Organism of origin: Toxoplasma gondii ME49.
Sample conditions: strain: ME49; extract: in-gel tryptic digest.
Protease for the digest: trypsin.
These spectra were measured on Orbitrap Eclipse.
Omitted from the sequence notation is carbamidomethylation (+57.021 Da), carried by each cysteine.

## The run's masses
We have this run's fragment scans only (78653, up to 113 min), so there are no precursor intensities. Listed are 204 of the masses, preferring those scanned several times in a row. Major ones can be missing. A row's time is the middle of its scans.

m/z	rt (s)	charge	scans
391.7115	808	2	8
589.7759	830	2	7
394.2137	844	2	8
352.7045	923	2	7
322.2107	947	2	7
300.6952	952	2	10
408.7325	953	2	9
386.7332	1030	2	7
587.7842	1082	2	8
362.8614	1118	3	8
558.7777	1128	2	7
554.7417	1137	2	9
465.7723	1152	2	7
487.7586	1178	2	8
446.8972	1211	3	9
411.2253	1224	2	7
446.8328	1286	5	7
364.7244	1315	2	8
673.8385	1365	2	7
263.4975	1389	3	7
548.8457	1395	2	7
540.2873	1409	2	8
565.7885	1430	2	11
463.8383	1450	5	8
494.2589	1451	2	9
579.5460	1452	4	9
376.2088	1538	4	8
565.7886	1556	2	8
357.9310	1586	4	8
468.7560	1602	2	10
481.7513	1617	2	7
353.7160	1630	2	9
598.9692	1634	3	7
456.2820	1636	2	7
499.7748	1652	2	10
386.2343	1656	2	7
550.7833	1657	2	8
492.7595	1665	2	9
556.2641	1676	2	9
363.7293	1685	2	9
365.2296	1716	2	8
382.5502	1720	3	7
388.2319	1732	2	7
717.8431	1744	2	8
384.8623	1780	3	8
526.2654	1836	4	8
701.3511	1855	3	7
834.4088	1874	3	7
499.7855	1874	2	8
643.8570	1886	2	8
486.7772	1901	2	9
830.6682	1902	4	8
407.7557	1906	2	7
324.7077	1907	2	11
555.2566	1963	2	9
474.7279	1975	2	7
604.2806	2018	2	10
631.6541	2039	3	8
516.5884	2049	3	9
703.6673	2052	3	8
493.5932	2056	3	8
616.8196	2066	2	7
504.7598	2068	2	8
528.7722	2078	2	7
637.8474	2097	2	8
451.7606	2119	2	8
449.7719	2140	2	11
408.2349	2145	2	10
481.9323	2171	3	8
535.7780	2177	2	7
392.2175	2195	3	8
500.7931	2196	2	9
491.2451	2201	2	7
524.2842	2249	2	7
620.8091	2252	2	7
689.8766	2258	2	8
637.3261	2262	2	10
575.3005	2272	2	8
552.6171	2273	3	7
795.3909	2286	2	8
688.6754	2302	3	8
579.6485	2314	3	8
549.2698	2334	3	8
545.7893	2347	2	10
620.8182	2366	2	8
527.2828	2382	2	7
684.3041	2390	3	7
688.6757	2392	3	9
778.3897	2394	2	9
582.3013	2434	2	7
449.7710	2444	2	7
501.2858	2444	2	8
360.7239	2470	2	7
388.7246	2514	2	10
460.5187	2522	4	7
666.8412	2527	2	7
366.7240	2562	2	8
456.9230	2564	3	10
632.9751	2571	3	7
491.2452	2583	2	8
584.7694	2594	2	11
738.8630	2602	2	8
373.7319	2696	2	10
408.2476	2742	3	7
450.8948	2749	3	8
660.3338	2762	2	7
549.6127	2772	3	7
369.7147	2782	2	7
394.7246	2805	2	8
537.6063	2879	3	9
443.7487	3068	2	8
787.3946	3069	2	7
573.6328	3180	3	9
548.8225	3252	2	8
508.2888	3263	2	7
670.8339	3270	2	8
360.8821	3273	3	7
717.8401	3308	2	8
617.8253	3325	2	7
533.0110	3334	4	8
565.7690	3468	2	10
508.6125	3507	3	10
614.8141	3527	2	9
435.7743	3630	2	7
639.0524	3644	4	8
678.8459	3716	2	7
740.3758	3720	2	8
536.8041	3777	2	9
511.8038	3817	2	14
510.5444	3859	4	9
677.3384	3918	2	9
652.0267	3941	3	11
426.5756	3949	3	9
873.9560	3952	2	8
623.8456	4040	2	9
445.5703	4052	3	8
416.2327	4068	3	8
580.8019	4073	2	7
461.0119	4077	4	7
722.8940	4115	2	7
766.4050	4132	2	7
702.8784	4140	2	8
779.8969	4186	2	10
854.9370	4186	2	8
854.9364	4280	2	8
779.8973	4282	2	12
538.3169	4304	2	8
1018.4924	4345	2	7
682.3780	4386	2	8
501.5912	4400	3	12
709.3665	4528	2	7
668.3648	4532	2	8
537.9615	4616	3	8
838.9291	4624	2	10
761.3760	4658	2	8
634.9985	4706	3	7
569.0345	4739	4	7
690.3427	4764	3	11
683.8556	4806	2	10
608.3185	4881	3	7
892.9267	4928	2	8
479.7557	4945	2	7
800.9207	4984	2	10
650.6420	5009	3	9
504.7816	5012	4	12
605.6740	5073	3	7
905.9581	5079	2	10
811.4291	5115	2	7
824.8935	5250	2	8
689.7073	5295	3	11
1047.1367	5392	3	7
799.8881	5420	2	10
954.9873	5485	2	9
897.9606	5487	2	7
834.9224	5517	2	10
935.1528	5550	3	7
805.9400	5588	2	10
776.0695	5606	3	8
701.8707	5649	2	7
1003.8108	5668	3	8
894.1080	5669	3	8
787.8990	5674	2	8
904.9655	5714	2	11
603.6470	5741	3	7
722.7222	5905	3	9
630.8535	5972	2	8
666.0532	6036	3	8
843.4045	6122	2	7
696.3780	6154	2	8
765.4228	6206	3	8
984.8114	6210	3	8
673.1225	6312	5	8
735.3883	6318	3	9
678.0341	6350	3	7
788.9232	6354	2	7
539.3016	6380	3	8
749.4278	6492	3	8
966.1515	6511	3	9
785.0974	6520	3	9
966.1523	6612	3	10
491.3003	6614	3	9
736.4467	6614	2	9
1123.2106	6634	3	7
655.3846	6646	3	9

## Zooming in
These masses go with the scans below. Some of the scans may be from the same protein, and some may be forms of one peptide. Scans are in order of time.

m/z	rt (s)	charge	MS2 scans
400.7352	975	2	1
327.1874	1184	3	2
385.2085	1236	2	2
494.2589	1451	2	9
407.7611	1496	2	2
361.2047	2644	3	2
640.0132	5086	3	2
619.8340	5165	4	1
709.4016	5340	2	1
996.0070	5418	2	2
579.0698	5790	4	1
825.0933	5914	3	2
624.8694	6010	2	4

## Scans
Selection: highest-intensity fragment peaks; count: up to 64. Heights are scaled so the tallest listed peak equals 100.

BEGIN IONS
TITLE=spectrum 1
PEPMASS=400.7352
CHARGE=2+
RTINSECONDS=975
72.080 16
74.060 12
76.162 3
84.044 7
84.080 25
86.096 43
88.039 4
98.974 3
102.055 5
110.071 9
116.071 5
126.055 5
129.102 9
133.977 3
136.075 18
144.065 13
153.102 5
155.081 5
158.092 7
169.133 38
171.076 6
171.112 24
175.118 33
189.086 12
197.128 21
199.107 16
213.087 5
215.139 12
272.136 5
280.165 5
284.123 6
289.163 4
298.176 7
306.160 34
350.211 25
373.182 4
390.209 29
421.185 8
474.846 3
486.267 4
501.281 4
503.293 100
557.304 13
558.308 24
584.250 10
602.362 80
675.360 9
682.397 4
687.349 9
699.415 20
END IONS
Peak labels:
175.118: y1 +R
289.163: y2 +N
390.209: y3 +T
503.293: y4 +L
602.362: y5 +V
699.415: y6 +P
350.211: y6++
199.107: b2 +TP
298.176: b3 +V
158.092: y1-NH3
272.136: y2-NH3
373.182: y3-NH3
486.267: y4-NH3
280.165: b3-H2O
74.060: a1
171.112: a2
169.133: int(PV-CO)
197.128: int(PV)
215.139: int(LT)
72.080: V immonium
86.096: L/I immonium
First choice: TPVLTNR
Match probability: 0.99
Alternative assignments: none found

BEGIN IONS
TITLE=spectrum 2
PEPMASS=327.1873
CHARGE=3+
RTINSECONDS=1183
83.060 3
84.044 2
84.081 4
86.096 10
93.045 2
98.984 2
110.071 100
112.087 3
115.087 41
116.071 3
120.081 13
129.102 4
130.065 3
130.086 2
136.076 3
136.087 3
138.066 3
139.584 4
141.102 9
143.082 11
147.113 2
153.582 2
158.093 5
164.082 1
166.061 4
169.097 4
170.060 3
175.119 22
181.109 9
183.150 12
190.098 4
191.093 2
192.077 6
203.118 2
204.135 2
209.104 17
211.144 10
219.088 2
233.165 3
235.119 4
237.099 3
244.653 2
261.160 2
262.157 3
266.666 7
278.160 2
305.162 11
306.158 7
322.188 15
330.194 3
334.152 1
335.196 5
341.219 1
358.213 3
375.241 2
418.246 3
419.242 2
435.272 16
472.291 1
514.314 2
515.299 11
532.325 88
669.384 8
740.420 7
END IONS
Peak labels:
175.119: y1 +R
322.188: y2 +F
435.272: y3 +L
532.325: y4 +P
266.666: y4++
669.384: y5 +H
335.196: y5++
740.420: y6 +A
419.242: y7++ +P
143.082: b2 +AA
158.093: y1-NH3
305.162: y2-NH3
418.246: y3-NH3
514.314: y4-H2O
515.299: y4-NH3
115.087: a2
141.102: int(AP-CO)
169.097: int(AP)
181.109: int(AH-CO)
183.150: int(PL-CO)
209.104: int(AH)
211.144: int(PL)
233.165: int(LF-CO)
235.119: int(HP)
261.160: int(LF)
306.158: int(PAH)
358.213: int(PLF)
86.096: L/I immonium
110.071: H immonium
112.087: R-NH3 immonium
120.081: F immonium
First choice: AAPAHPLFR
Match probability: 0.99
Alternative assignments: none found

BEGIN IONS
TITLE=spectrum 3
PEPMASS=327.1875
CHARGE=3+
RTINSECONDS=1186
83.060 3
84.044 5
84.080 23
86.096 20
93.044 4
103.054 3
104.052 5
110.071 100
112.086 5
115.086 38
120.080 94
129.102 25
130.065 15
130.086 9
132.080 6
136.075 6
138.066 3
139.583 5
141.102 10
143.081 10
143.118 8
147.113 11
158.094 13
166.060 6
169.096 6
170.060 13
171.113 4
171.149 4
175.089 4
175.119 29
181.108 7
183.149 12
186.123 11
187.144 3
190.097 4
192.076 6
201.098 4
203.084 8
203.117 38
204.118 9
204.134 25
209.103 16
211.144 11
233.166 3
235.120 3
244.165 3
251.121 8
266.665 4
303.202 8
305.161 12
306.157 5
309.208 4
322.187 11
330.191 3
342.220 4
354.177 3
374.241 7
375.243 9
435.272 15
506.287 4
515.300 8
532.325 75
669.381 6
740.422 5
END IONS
Same precursor as scan 2 and at about the same time. The peaks in common include scan 2's b2, y1, y2, y3, y4, y4++, y5 and y6.
Peak labels:
175.119: y1 +R
322.187: y2 +F
435.272: y3 +L
532.325: y4 +P
266.665: y4++
669.381: y5 +H
740.422: y6 +A
143.081: b2 +AA
158.094: y1-NH3
305.161: y2-NH3
515.300: y4-NH3
115.086: a2
141.102: int(AP-CO)
169.096: int(AP)
181.108: int(AH-CO)
183.149: int(PL-CO)
209.103: int(AH)
211.144: int(PL)
235.120: int(HP)
306.157: int(PAH)
86.096: L/I immonium
110.071: H immonium
112.086: R-NH3 immonium
120.080: F immonium
First choice: AAPAHPLFR
Match probability: 0.99
Alternative assignments: none found

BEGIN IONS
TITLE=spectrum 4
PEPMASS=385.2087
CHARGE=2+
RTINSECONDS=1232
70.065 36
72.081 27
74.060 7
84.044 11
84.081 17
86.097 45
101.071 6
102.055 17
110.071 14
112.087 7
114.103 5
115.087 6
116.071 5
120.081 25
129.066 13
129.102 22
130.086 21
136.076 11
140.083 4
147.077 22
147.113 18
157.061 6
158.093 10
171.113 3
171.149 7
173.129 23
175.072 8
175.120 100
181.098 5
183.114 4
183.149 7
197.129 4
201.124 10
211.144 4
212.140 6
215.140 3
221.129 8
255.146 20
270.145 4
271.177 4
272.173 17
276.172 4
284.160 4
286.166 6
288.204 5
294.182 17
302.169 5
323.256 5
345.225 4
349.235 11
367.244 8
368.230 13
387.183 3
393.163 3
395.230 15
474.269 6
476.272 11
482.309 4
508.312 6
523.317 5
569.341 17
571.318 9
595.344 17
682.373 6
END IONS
Peak labels:
147.113: y1 +K
294.182: y2 +F
395.230: y3 +T
508.312: y4 +L
595.344: y5 +S
682.373: y6 +S
175.072: b2 +SS
129.102: y1-H2O
130.086: y1-NH3
276.172: y2-H2O
157.061: b2-H2O
147.077: a2
284.160: int(SLT-H2O)
302.169: int(SLT)
74.060: T immonium
84.081: K-NH3 immonium
86.097: L/I immonium
120.081: F immonium
First choice: SSSLTFK
Match probability: 0.99
Alternative assignments: none found

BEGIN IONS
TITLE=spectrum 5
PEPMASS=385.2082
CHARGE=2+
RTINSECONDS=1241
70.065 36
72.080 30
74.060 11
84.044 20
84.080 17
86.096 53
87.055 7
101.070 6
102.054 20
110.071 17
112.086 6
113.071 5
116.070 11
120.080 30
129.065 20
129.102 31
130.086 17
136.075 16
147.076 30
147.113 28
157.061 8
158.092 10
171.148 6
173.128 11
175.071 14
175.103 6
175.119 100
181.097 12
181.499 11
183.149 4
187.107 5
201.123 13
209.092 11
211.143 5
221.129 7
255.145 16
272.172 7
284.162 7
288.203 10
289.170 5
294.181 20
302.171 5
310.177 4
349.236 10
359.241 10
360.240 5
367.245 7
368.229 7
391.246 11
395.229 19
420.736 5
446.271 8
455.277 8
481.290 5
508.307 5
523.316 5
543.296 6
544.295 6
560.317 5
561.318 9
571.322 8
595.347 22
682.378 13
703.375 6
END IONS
Same precursor as scan 4 and at about the same time. Recurring here: that scan's b2, y1, y2, y3, y4, y5 and y6.
Peak labels:
147.113: y1 +K
294.181: y2 +F
395.229: y3 +T
508.307: y4 +L
595.347: y5 +S
682.378: y6 +S
175.071: b2 +SS
129.102: y1-H2O
130.086: y1-NH3
289.170: y5-H2O++
157.061: b2-H2O
147.076: a2
284.162: int(SLT-H2O)
302.171: int(SLT)
74.060: T immonium
84.080: K-NH3 immonium
86.096: L/I immonium
120.080: F immonium
First choice: SSSLTFK
Match probability: 0.99
Alternative assignments: none found

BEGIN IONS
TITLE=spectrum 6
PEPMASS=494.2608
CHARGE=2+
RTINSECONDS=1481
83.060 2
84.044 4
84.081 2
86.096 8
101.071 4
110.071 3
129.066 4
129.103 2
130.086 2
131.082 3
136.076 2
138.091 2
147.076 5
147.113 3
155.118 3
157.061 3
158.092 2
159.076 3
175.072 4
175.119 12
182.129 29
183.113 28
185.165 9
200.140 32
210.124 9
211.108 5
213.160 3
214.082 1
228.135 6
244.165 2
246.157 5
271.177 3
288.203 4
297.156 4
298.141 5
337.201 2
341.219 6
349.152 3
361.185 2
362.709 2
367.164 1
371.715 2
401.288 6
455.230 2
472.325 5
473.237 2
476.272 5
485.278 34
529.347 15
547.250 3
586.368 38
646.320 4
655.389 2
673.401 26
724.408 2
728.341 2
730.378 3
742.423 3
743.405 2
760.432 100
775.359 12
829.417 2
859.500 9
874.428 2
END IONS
Peak labels:
175.119: y1 +R
246.157: y2 +A
361.185: y3 +D
547.250: y5 +AD
646.320: y6 +V
775.359: y7 +E
874.428: y8 +V
213.160: b2 +LV
158.092: y1-NH3
185.165: a2
84.044: E-H2O immonium
86.096: L/I immonium
First choice: LVEVADDAR
Match probability: 0.90
Alternative assignments: none found

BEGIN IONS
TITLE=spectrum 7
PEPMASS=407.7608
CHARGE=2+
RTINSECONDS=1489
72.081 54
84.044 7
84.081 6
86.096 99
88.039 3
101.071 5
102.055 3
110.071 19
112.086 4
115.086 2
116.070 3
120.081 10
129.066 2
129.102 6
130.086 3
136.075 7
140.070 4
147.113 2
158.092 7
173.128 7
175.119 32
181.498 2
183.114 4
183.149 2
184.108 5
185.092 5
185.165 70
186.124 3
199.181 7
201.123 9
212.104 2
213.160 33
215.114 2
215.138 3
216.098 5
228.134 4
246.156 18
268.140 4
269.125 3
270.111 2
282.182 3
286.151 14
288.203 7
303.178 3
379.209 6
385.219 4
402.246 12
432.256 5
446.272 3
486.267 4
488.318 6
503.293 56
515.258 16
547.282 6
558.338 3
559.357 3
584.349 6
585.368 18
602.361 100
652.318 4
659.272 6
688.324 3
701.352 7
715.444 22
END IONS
Peak labels:
175.119: y1 +R
303.178: y2 +Q
402.246: y3 +V
503.293: y4 +T
602.361: y5 +V
715.444: y6 +L
213.160: b2 +VL
158.092: y1-NH3
286.151: y2-NH3
385.219: y3-NH3
486.267: y4-NH3
584.349: y5-H2O
185.165: a2
173.128: int(VT-CO)
183.114: int(VT-H2O)
201.123: int(VT)
228.134: int(VQ)
72.081: V immonium
84.044: Q-NH3 immonium
86.096: L/I immonium
101.071: Q immonium
112.086: R-NH3 immonium
First choice: VLVTVQR
Match probability: 0.99
Alternative assignments: none found

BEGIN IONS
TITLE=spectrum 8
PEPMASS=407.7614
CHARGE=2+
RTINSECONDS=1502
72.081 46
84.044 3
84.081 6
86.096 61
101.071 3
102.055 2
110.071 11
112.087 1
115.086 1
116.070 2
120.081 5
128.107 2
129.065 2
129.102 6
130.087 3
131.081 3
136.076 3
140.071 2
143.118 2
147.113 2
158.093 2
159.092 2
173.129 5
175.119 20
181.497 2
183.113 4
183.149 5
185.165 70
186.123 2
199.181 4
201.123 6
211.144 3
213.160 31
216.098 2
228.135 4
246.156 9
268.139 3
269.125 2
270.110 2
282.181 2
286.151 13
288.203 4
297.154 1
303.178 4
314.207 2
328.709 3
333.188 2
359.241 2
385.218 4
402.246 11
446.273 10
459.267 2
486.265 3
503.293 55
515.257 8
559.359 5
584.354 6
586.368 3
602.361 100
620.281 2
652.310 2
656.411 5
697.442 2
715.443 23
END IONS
The same precursor as scan 7 and at about the same time. Recurring here: that scan's b2, y1, y2, y3, y4, y5 and y6.
Peak labels:
175.119: y1 +R
303.178: y2 +Q
402.246: y3 +V
503.293: y4 +T
602.361: y5 +V
715.443: y6 +L
213.160: b2 +VL
158.093: y1-NH3
286.151: y2-NH3
385.218: y3-NH3
486.265: y4-NH3
584.354: y5-H2O
697.442: y6-H2O
185.165: a2
173.129: int(VT-CO)
183.113: int(VT-H2O)
201.123: int(VT)
228.135: int(VQ)
314.207: int(LVT)
72.081: V immonium
84.044: Q-NH3 immonium
86.096: L/I immonium
101.071: Q immonium
112.087: R-NH3 immonium
First choice: VLVTVQR
Match probability: 0.99
Alternative assignments: none found

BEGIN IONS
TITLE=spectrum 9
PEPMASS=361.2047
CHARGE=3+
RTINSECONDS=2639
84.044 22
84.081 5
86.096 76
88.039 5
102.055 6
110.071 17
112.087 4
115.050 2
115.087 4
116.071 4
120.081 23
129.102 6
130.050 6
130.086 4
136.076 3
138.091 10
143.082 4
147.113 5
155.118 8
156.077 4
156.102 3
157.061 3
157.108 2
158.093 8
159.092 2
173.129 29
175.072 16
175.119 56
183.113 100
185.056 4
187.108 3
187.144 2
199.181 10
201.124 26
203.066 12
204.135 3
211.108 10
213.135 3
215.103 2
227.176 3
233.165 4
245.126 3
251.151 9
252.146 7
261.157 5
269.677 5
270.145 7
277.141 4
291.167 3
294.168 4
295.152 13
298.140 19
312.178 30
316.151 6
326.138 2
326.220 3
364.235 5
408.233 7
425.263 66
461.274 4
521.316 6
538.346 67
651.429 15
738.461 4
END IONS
Peak labels:
175.119: y1 +R
312.178: y2 +H
425.263: y3 +L
213.135: y3++
538.346: y4 +L
269.677: y4++
651.429: y5 +L
326.220: y5++
738.461: y6 +S
157.108: y1-H2O
158.093: y1-NH3
294.168: y2-H2O
295.152: y2-NH3
408.233: y3-NH3
521.316: y4-NH3
211.108: b2-H2O
326.138: b3-H2O
102.055: a1
201.124: a2
316.151: a3
175.072: int(DS-CO)
185.056: int(DS-H2O)
187.108: int(VD-CO)
199.181: int(LL-CO)
203.066: int(DS)
215.103: int(VD)
227.176: int(LL)
251.151: int(LH)
364.235: int(LLH)
84.044: E-H2O immonium
86.096: L/I immonium
88.039: D immonium
110.071: H immonium
112.087: R-NH3 immonium
First choice: EVDSLLLHR
Match probability: 0.99
Alternative assignments: none found

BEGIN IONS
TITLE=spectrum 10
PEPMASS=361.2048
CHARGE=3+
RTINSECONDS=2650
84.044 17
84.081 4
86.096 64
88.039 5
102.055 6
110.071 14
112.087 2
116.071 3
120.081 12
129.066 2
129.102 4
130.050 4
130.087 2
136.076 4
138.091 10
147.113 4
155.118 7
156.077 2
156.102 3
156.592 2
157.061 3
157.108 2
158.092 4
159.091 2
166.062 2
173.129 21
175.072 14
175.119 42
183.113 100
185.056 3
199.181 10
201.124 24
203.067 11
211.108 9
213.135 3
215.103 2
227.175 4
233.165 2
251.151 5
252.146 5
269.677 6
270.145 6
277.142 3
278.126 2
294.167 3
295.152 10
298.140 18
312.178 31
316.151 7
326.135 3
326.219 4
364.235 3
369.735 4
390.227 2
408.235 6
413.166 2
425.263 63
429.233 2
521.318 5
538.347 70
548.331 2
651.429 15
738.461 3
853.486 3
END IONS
Same precursor as scan 9 and at about the same time. Recurring here: that scan's y2, y3, y3++, y4, y4++, y5, y5++ and y6.
Peak labels:
175.119: y1 +R
312.178: y2 +H
156.592: y2++
425.263: y3 +L
213.135: y3++
538.347: y4 +L
269.677: y4++
651.429: y5 +L
326.219: y5++
738.461: y6 +S
369.735: y6++
853.486: y7 +D
157.108: y1-H2O
158.092: y1-NH3
294.167: y2-H2O
295.152: y2-NH3
408.235: y3-NH3
521.318: y4-NH3
211.108: b2-H2O
326.135: b3-H2O
413.166: b4-H2O
102.055: a1
201.124: a2
316.151: a3
175.072: int(DS-CO)
185.056: int(DS-H2O)
199.181: int(LL-CO)
203.067: int(DS)
215.103: int(VD)
227.175: int(LL)
251.151: int(LH)
364.235: int(LLH)
429.233: int(DSLL)
84.044: E-H2O immonium
86.096: L/I immonium
88.039: D immonium
110.071: H immonium
112.087: R-NH3 immonium
First choice: EVDSLLLHR
Match probability: 0.99
Alternative assignments: none found

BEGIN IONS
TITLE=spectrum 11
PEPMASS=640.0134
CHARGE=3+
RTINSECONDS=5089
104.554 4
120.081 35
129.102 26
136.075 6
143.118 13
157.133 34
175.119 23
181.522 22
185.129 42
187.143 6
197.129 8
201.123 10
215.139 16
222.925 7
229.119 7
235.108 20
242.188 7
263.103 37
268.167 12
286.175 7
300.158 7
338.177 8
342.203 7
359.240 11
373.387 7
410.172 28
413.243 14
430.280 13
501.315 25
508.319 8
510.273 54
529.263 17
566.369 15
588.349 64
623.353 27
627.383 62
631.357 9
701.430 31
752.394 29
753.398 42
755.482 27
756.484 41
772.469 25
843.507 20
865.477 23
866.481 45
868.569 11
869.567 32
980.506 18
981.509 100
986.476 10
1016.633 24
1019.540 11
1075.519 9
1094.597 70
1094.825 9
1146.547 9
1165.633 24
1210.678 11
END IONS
Peak labels:
175.119: y1 +R
359.240: y3 +LA
430.280: y4 +A
501.315: y5 +A
588.349: y6 +S
701.430: y7 +L
772.469: y8 +A
843.507: y9 +A
215.139: b2 +LT
286.175: b3 +A
1075.519: b12
1146.547: b13 +A
413.243: y4-NH3
197.129: b2-H2O
268.167: b3-H2O
986.476: b11-H2O
187.143: a2
First choice: LTALTDGSGSTAAALSAALAR
Match probability: 0.99
Alternative assignments: none found

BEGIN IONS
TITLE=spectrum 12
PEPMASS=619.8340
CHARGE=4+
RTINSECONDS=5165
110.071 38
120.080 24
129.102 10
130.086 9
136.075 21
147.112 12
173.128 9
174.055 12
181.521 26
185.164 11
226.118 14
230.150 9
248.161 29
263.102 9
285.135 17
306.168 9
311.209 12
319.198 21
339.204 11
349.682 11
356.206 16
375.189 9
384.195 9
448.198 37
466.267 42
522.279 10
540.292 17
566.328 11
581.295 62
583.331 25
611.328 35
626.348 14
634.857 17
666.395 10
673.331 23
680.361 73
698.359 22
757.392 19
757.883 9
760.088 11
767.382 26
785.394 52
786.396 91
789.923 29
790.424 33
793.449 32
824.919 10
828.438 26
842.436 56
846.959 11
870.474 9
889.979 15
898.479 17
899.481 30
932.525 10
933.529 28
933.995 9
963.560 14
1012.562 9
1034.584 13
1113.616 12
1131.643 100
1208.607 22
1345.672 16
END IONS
Peak labels:
147.112: y1 +K
248.161: y2 +T
319.198: y3 +A
466.267: y4 +F
581.295: y5 +D
680.361: y6 +V
793.449: y7 +L
963.560: y9 +GI
1034.584: y10 +A
1131.643: y11 +P
566.328: y11++
634.857: y12++ +H
789.923: y14++ +YF
889.979: y16++ +SL
356.206: b3 +AQR
540.292: b5 +PS
611.328: b6 +A
306.168: b6++
698.359: b7 +S
349.682: b7++
785.394: b8 +S
898.479: b9 +L
1208.607: b11 +YF
1345.672: b12 +H
673.331: b12++
757.392: b14++ +PA
842.436: b16++ +GI
129.102: y1-H2O
130.086: y1-NH3
230.150: y2-H2O
626.348: y12-NH3++
522.279: b5-H2O
767.382: b8-H2O
384.195: b8-H2O++
583.331: a6
226.118: int(PAG)
263.102: int(DF)
285.135: int(FH)
339.204: int(PAGI)
448.198: int(YFH)
110.071: H immonium
120.080: F immonium
136.075: Y immonium
790.424: y14++ isotope
First choice: AQRPSASSLYFHPAGILVDFATK
Match probability: 0.90
Alternative assignments: none found

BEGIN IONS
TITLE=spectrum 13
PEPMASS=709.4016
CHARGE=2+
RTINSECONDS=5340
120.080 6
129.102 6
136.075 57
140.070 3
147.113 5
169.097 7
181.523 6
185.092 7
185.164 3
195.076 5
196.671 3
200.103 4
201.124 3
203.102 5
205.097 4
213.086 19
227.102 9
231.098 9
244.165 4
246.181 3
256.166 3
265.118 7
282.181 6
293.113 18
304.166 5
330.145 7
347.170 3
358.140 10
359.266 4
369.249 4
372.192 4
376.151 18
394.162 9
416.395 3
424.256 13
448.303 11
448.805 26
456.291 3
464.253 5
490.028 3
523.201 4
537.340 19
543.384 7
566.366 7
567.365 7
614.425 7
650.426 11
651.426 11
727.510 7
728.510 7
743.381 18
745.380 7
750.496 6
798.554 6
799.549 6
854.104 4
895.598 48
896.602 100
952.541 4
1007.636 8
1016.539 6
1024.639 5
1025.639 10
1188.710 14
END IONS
Peak labels:
147.113: y1 +K
246.181: y2 +V
359.266: y3 +I
543.384: y5 +AL
614.425: y6 +A
727.510: y7 +L
798.554: y8 +A
895.598: y9 +P
448.303: y9++
1024.639: y10 +E
231.098: b2 +ET
394.162: b3 +Y
523.201: b4 +E
129.102: y1-H2O
213.086: b2-H2O
376.151: b3-H2O
203.102: a2
256.166: int(ALA)
282.181: int(PAL)
369.249: int(LAAL)
424.256: int(PALAA)
537.340: int(PALAAL)
136.075: Y immonium
First choice: ETYEPALAALIVK
Match probability: 0.99
Alternative assignments: none found

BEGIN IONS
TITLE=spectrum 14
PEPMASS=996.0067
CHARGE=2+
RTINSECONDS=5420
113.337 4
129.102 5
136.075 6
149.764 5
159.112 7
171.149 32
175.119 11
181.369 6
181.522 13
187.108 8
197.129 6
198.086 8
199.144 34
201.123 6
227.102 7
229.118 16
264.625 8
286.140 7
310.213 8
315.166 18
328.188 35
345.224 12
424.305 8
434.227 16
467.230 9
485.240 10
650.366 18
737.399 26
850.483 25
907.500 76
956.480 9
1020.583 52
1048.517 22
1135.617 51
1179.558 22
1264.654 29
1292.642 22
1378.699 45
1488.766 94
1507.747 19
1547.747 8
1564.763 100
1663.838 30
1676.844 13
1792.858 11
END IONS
Peak labels:
175.119: y1 +R
345.224: y3 +GL
650.366: y6 +SAF
737.399: y7 +S
850.483: y8 +L
907.500: y9 +G
1020.583: y10 +L
1135.617: y11 +D
1264.654: y12 +E
1378.699: y13 +N
1507.747: y14 +E
1564.763: y15 +G
1663.838: y16 +V
1792.858: y17 +E
199.144: b2 +VV
328.188: b3 +E
1547.747: y15-NH3
171.149: a2
201.123: int(LS)
229.118: int(VE)
286.140: int(EVG)
First choice: VVEVGENEDLGLSSAFGLR
Match probability: 0.99
Alternative assignments: none found
Likely interfering peptide: SVQSTPVLMSVEEAVSAEK, 2+, precursor 996.01. Ions: b2 187.108, b3 315.166, y4 434.227, y10 1048.517, y11 1179.558, y12 1292.642, y14 1488.766, y16 1676.844

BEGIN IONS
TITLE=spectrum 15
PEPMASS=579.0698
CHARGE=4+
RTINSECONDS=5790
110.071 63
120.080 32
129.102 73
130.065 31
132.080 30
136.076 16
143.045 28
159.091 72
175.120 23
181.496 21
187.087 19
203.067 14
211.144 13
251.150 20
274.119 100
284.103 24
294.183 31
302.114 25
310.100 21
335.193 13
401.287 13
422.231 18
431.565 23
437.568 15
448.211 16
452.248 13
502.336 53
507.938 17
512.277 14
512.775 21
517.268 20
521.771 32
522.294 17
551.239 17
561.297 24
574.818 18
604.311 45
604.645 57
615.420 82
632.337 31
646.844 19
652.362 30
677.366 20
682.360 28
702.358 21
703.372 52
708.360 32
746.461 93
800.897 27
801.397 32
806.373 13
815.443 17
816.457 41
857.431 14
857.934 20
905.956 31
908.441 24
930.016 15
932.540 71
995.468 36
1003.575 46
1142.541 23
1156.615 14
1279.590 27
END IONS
Peak labels:
175.120: y1 +R
401.287: y3 +LL
502.336: y4 +T
615.420: y5 +L
746.461: y6 +M
932.540: y7 +W
1003.575: y8 +A
652.362: y17+++
437.568: b12+++
604.645: b16+++
677.366: b7-H2O
521.771: b10-H2O++
646.844: b12-H2O++
682.360: b13-H2O++
574.818: precursor-NH3++++
110.071: H immonium
159.091: W immonium
First choice: ETKPPAAHLDLHAWMLTLLR
Match probability: 0.90
Alternative assignments: none found
Likely interfering peptide: DWSDPLAHIHFSAEGEVEFK, 4+, precursor 579.28. Ions: y2 294.183, b2 302.114, y4 522.294, y6 708.360, y8 908.441, y9 995.468, y10 1142.541, y11 1279.590

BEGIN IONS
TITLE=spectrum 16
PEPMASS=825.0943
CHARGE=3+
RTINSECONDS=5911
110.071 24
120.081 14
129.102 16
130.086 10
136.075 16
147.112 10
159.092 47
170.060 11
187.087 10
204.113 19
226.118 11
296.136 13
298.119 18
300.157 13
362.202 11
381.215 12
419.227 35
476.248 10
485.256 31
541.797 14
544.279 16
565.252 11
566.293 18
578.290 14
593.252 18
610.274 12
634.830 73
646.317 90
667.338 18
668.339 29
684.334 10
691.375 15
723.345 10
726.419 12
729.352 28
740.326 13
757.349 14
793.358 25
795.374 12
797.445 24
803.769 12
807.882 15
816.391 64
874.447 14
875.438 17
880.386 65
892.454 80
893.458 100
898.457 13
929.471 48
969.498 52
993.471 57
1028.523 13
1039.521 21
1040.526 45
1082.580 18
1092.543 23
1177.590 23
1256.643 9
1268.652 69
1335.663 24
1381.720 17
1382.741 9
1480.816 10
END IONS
Peak labels:
646.317: y6
793.358: y7 +M[Oxidation]
880.386: y8 +S
993.471: y9 +L
1092.543: y10 +V
898.457: b8
969.498: b9 +A
485.256: b9++
1082.580: b10 +I
541.797: b10++
1268.652: b12 +AD
634.830: b12++
1381.720: b13 +L
691.375: b13++
1480.816: b14 +V
797.445: b15++ +L
729.352: y7-CH4SO
816.391: y8-CH4SO
929.471: y9-CH4SO
476.248: b9-H2O++
300.157: int(IAD)
684.334: int(PSRDEV)
First choice: LPSRDEVTAIADLVLSM[Oxidation]PTSGER
Match probability: 0.90
Alternative assignments: none found

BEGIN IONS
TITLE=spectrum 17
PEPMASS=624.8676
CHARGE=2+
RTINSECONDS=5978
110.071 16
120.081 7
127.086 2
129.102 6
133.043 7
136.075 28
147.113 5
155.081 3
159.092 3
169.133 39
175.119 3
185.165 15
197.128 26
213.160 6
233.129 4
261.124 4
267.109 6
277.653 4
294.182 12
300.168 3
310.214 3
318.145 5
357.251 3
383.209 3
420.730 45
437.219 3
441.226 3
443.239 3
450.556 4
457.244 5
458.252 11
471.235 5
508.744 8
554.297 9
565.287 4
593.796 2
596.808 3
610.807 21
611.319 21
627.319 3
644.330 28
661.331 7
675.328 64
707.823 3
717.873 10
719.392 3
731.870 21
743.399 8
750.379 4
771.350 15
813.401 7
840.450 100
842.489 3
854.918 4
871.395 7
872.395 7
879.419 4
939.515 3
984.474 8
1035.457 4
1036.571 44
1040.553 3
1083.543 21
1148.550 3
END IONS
Peak labels:
175.119: y1 +R
458.252: y3 +PW
644.330: y4 +W
743.399: y5 +V
840.450: y6 +P
420.730: y6++
939.515: y7 +V
1036.571: y8 +P
213.160: b2 +LV
310.214: b3 +P
441.226: y3-NH3
185.165: a2
383.209: int(PVW)
159.092: W immonium
First choice: LVPVPVWPWR
Match probability: 0.99
Alternative assignments: none found
Likely interfering peptide: YGIHGVEDLVHEIYTCGPYFK, 4+, precursor 625.05. Ions: y1 147.113, y2 294.182, y3 457.244, b4 471.235, y4 554.297, y5 611.319, y6 771.350, b8 871.395, y7 872.395, b9 984.474, y8 1035.457, b10 1083.543, y9 1148.550

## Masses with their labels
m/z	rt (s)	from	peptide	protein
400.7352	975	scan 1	TPVLTNR	mannosyl-oligosaccharide glucosidase (S8GPY2)
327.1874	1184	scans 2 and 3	AAPAHPLFR	mannosyl-oligosaccharide glucosidase (S8GPY2)
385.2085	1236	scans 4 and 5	SSSLTFK	mannosyl-oligosaccharide glucosidase (S8GPY2)
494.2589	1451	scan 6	LVEVADDAR	mannosyl-oligosaccharide glucosidase (S8GPY2)
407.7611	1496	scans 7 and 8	VLVTVQR	mannosyl-oligosaccharide glucosidase (S8GPY2)
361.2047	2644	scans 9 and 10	EVDSLLLHR	mannosyl-oligosaccharide glucosidase (S8GPY2)
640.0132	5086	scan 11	LTALTDGSGSTAAALSAALAR	mannosyl-oligosaccharide glucosidase (S8GPY2)
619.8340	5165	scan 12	AQRPSASSLYFHPAGILVDFATK	mannosyl-oligosaccharide glucosidase (S8GPY2)
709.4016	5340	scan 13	ETYEPALAALIVK	mannosyl-oligosaccharide glucosidase (S8GPY2)
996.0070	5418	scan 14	VVEVGENEDLGLSSAFGLR	mannosyl-oligosaccharide glucosidase (S8GPY2)
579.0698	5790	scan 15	ETKPPAAHLDLHAWMLTLLR	mannosyl-oligosaccharide glucosidase (S8GPY2)
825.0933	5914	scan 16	LPSRDEVTAIADLVLSM[Oxidation]PTSGER	mannosyl-oligosaccharide glucosidase (S8GPY2)
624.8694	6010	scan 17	LVPVPVWPWR	mannosyl-oligosaccharide glucosidase (S8GPY2)

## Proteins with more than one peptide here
- Scans 1, 2, 3, 4, 5, 6, 7, 8, 9, 10, 11, 12, 13, 14, 15, 16 and 17: 13 peptides of mannosyl-oligosaccharide glucosidase (TGME49_242020, S8GPY2). These scans cover residues 745-762, 769-791, 819-846, 944-963, 1006-1018, 1062-1084, 1099-1108, 1157-1163, 1240-1267 and 1339-1345 of its 1384 residues.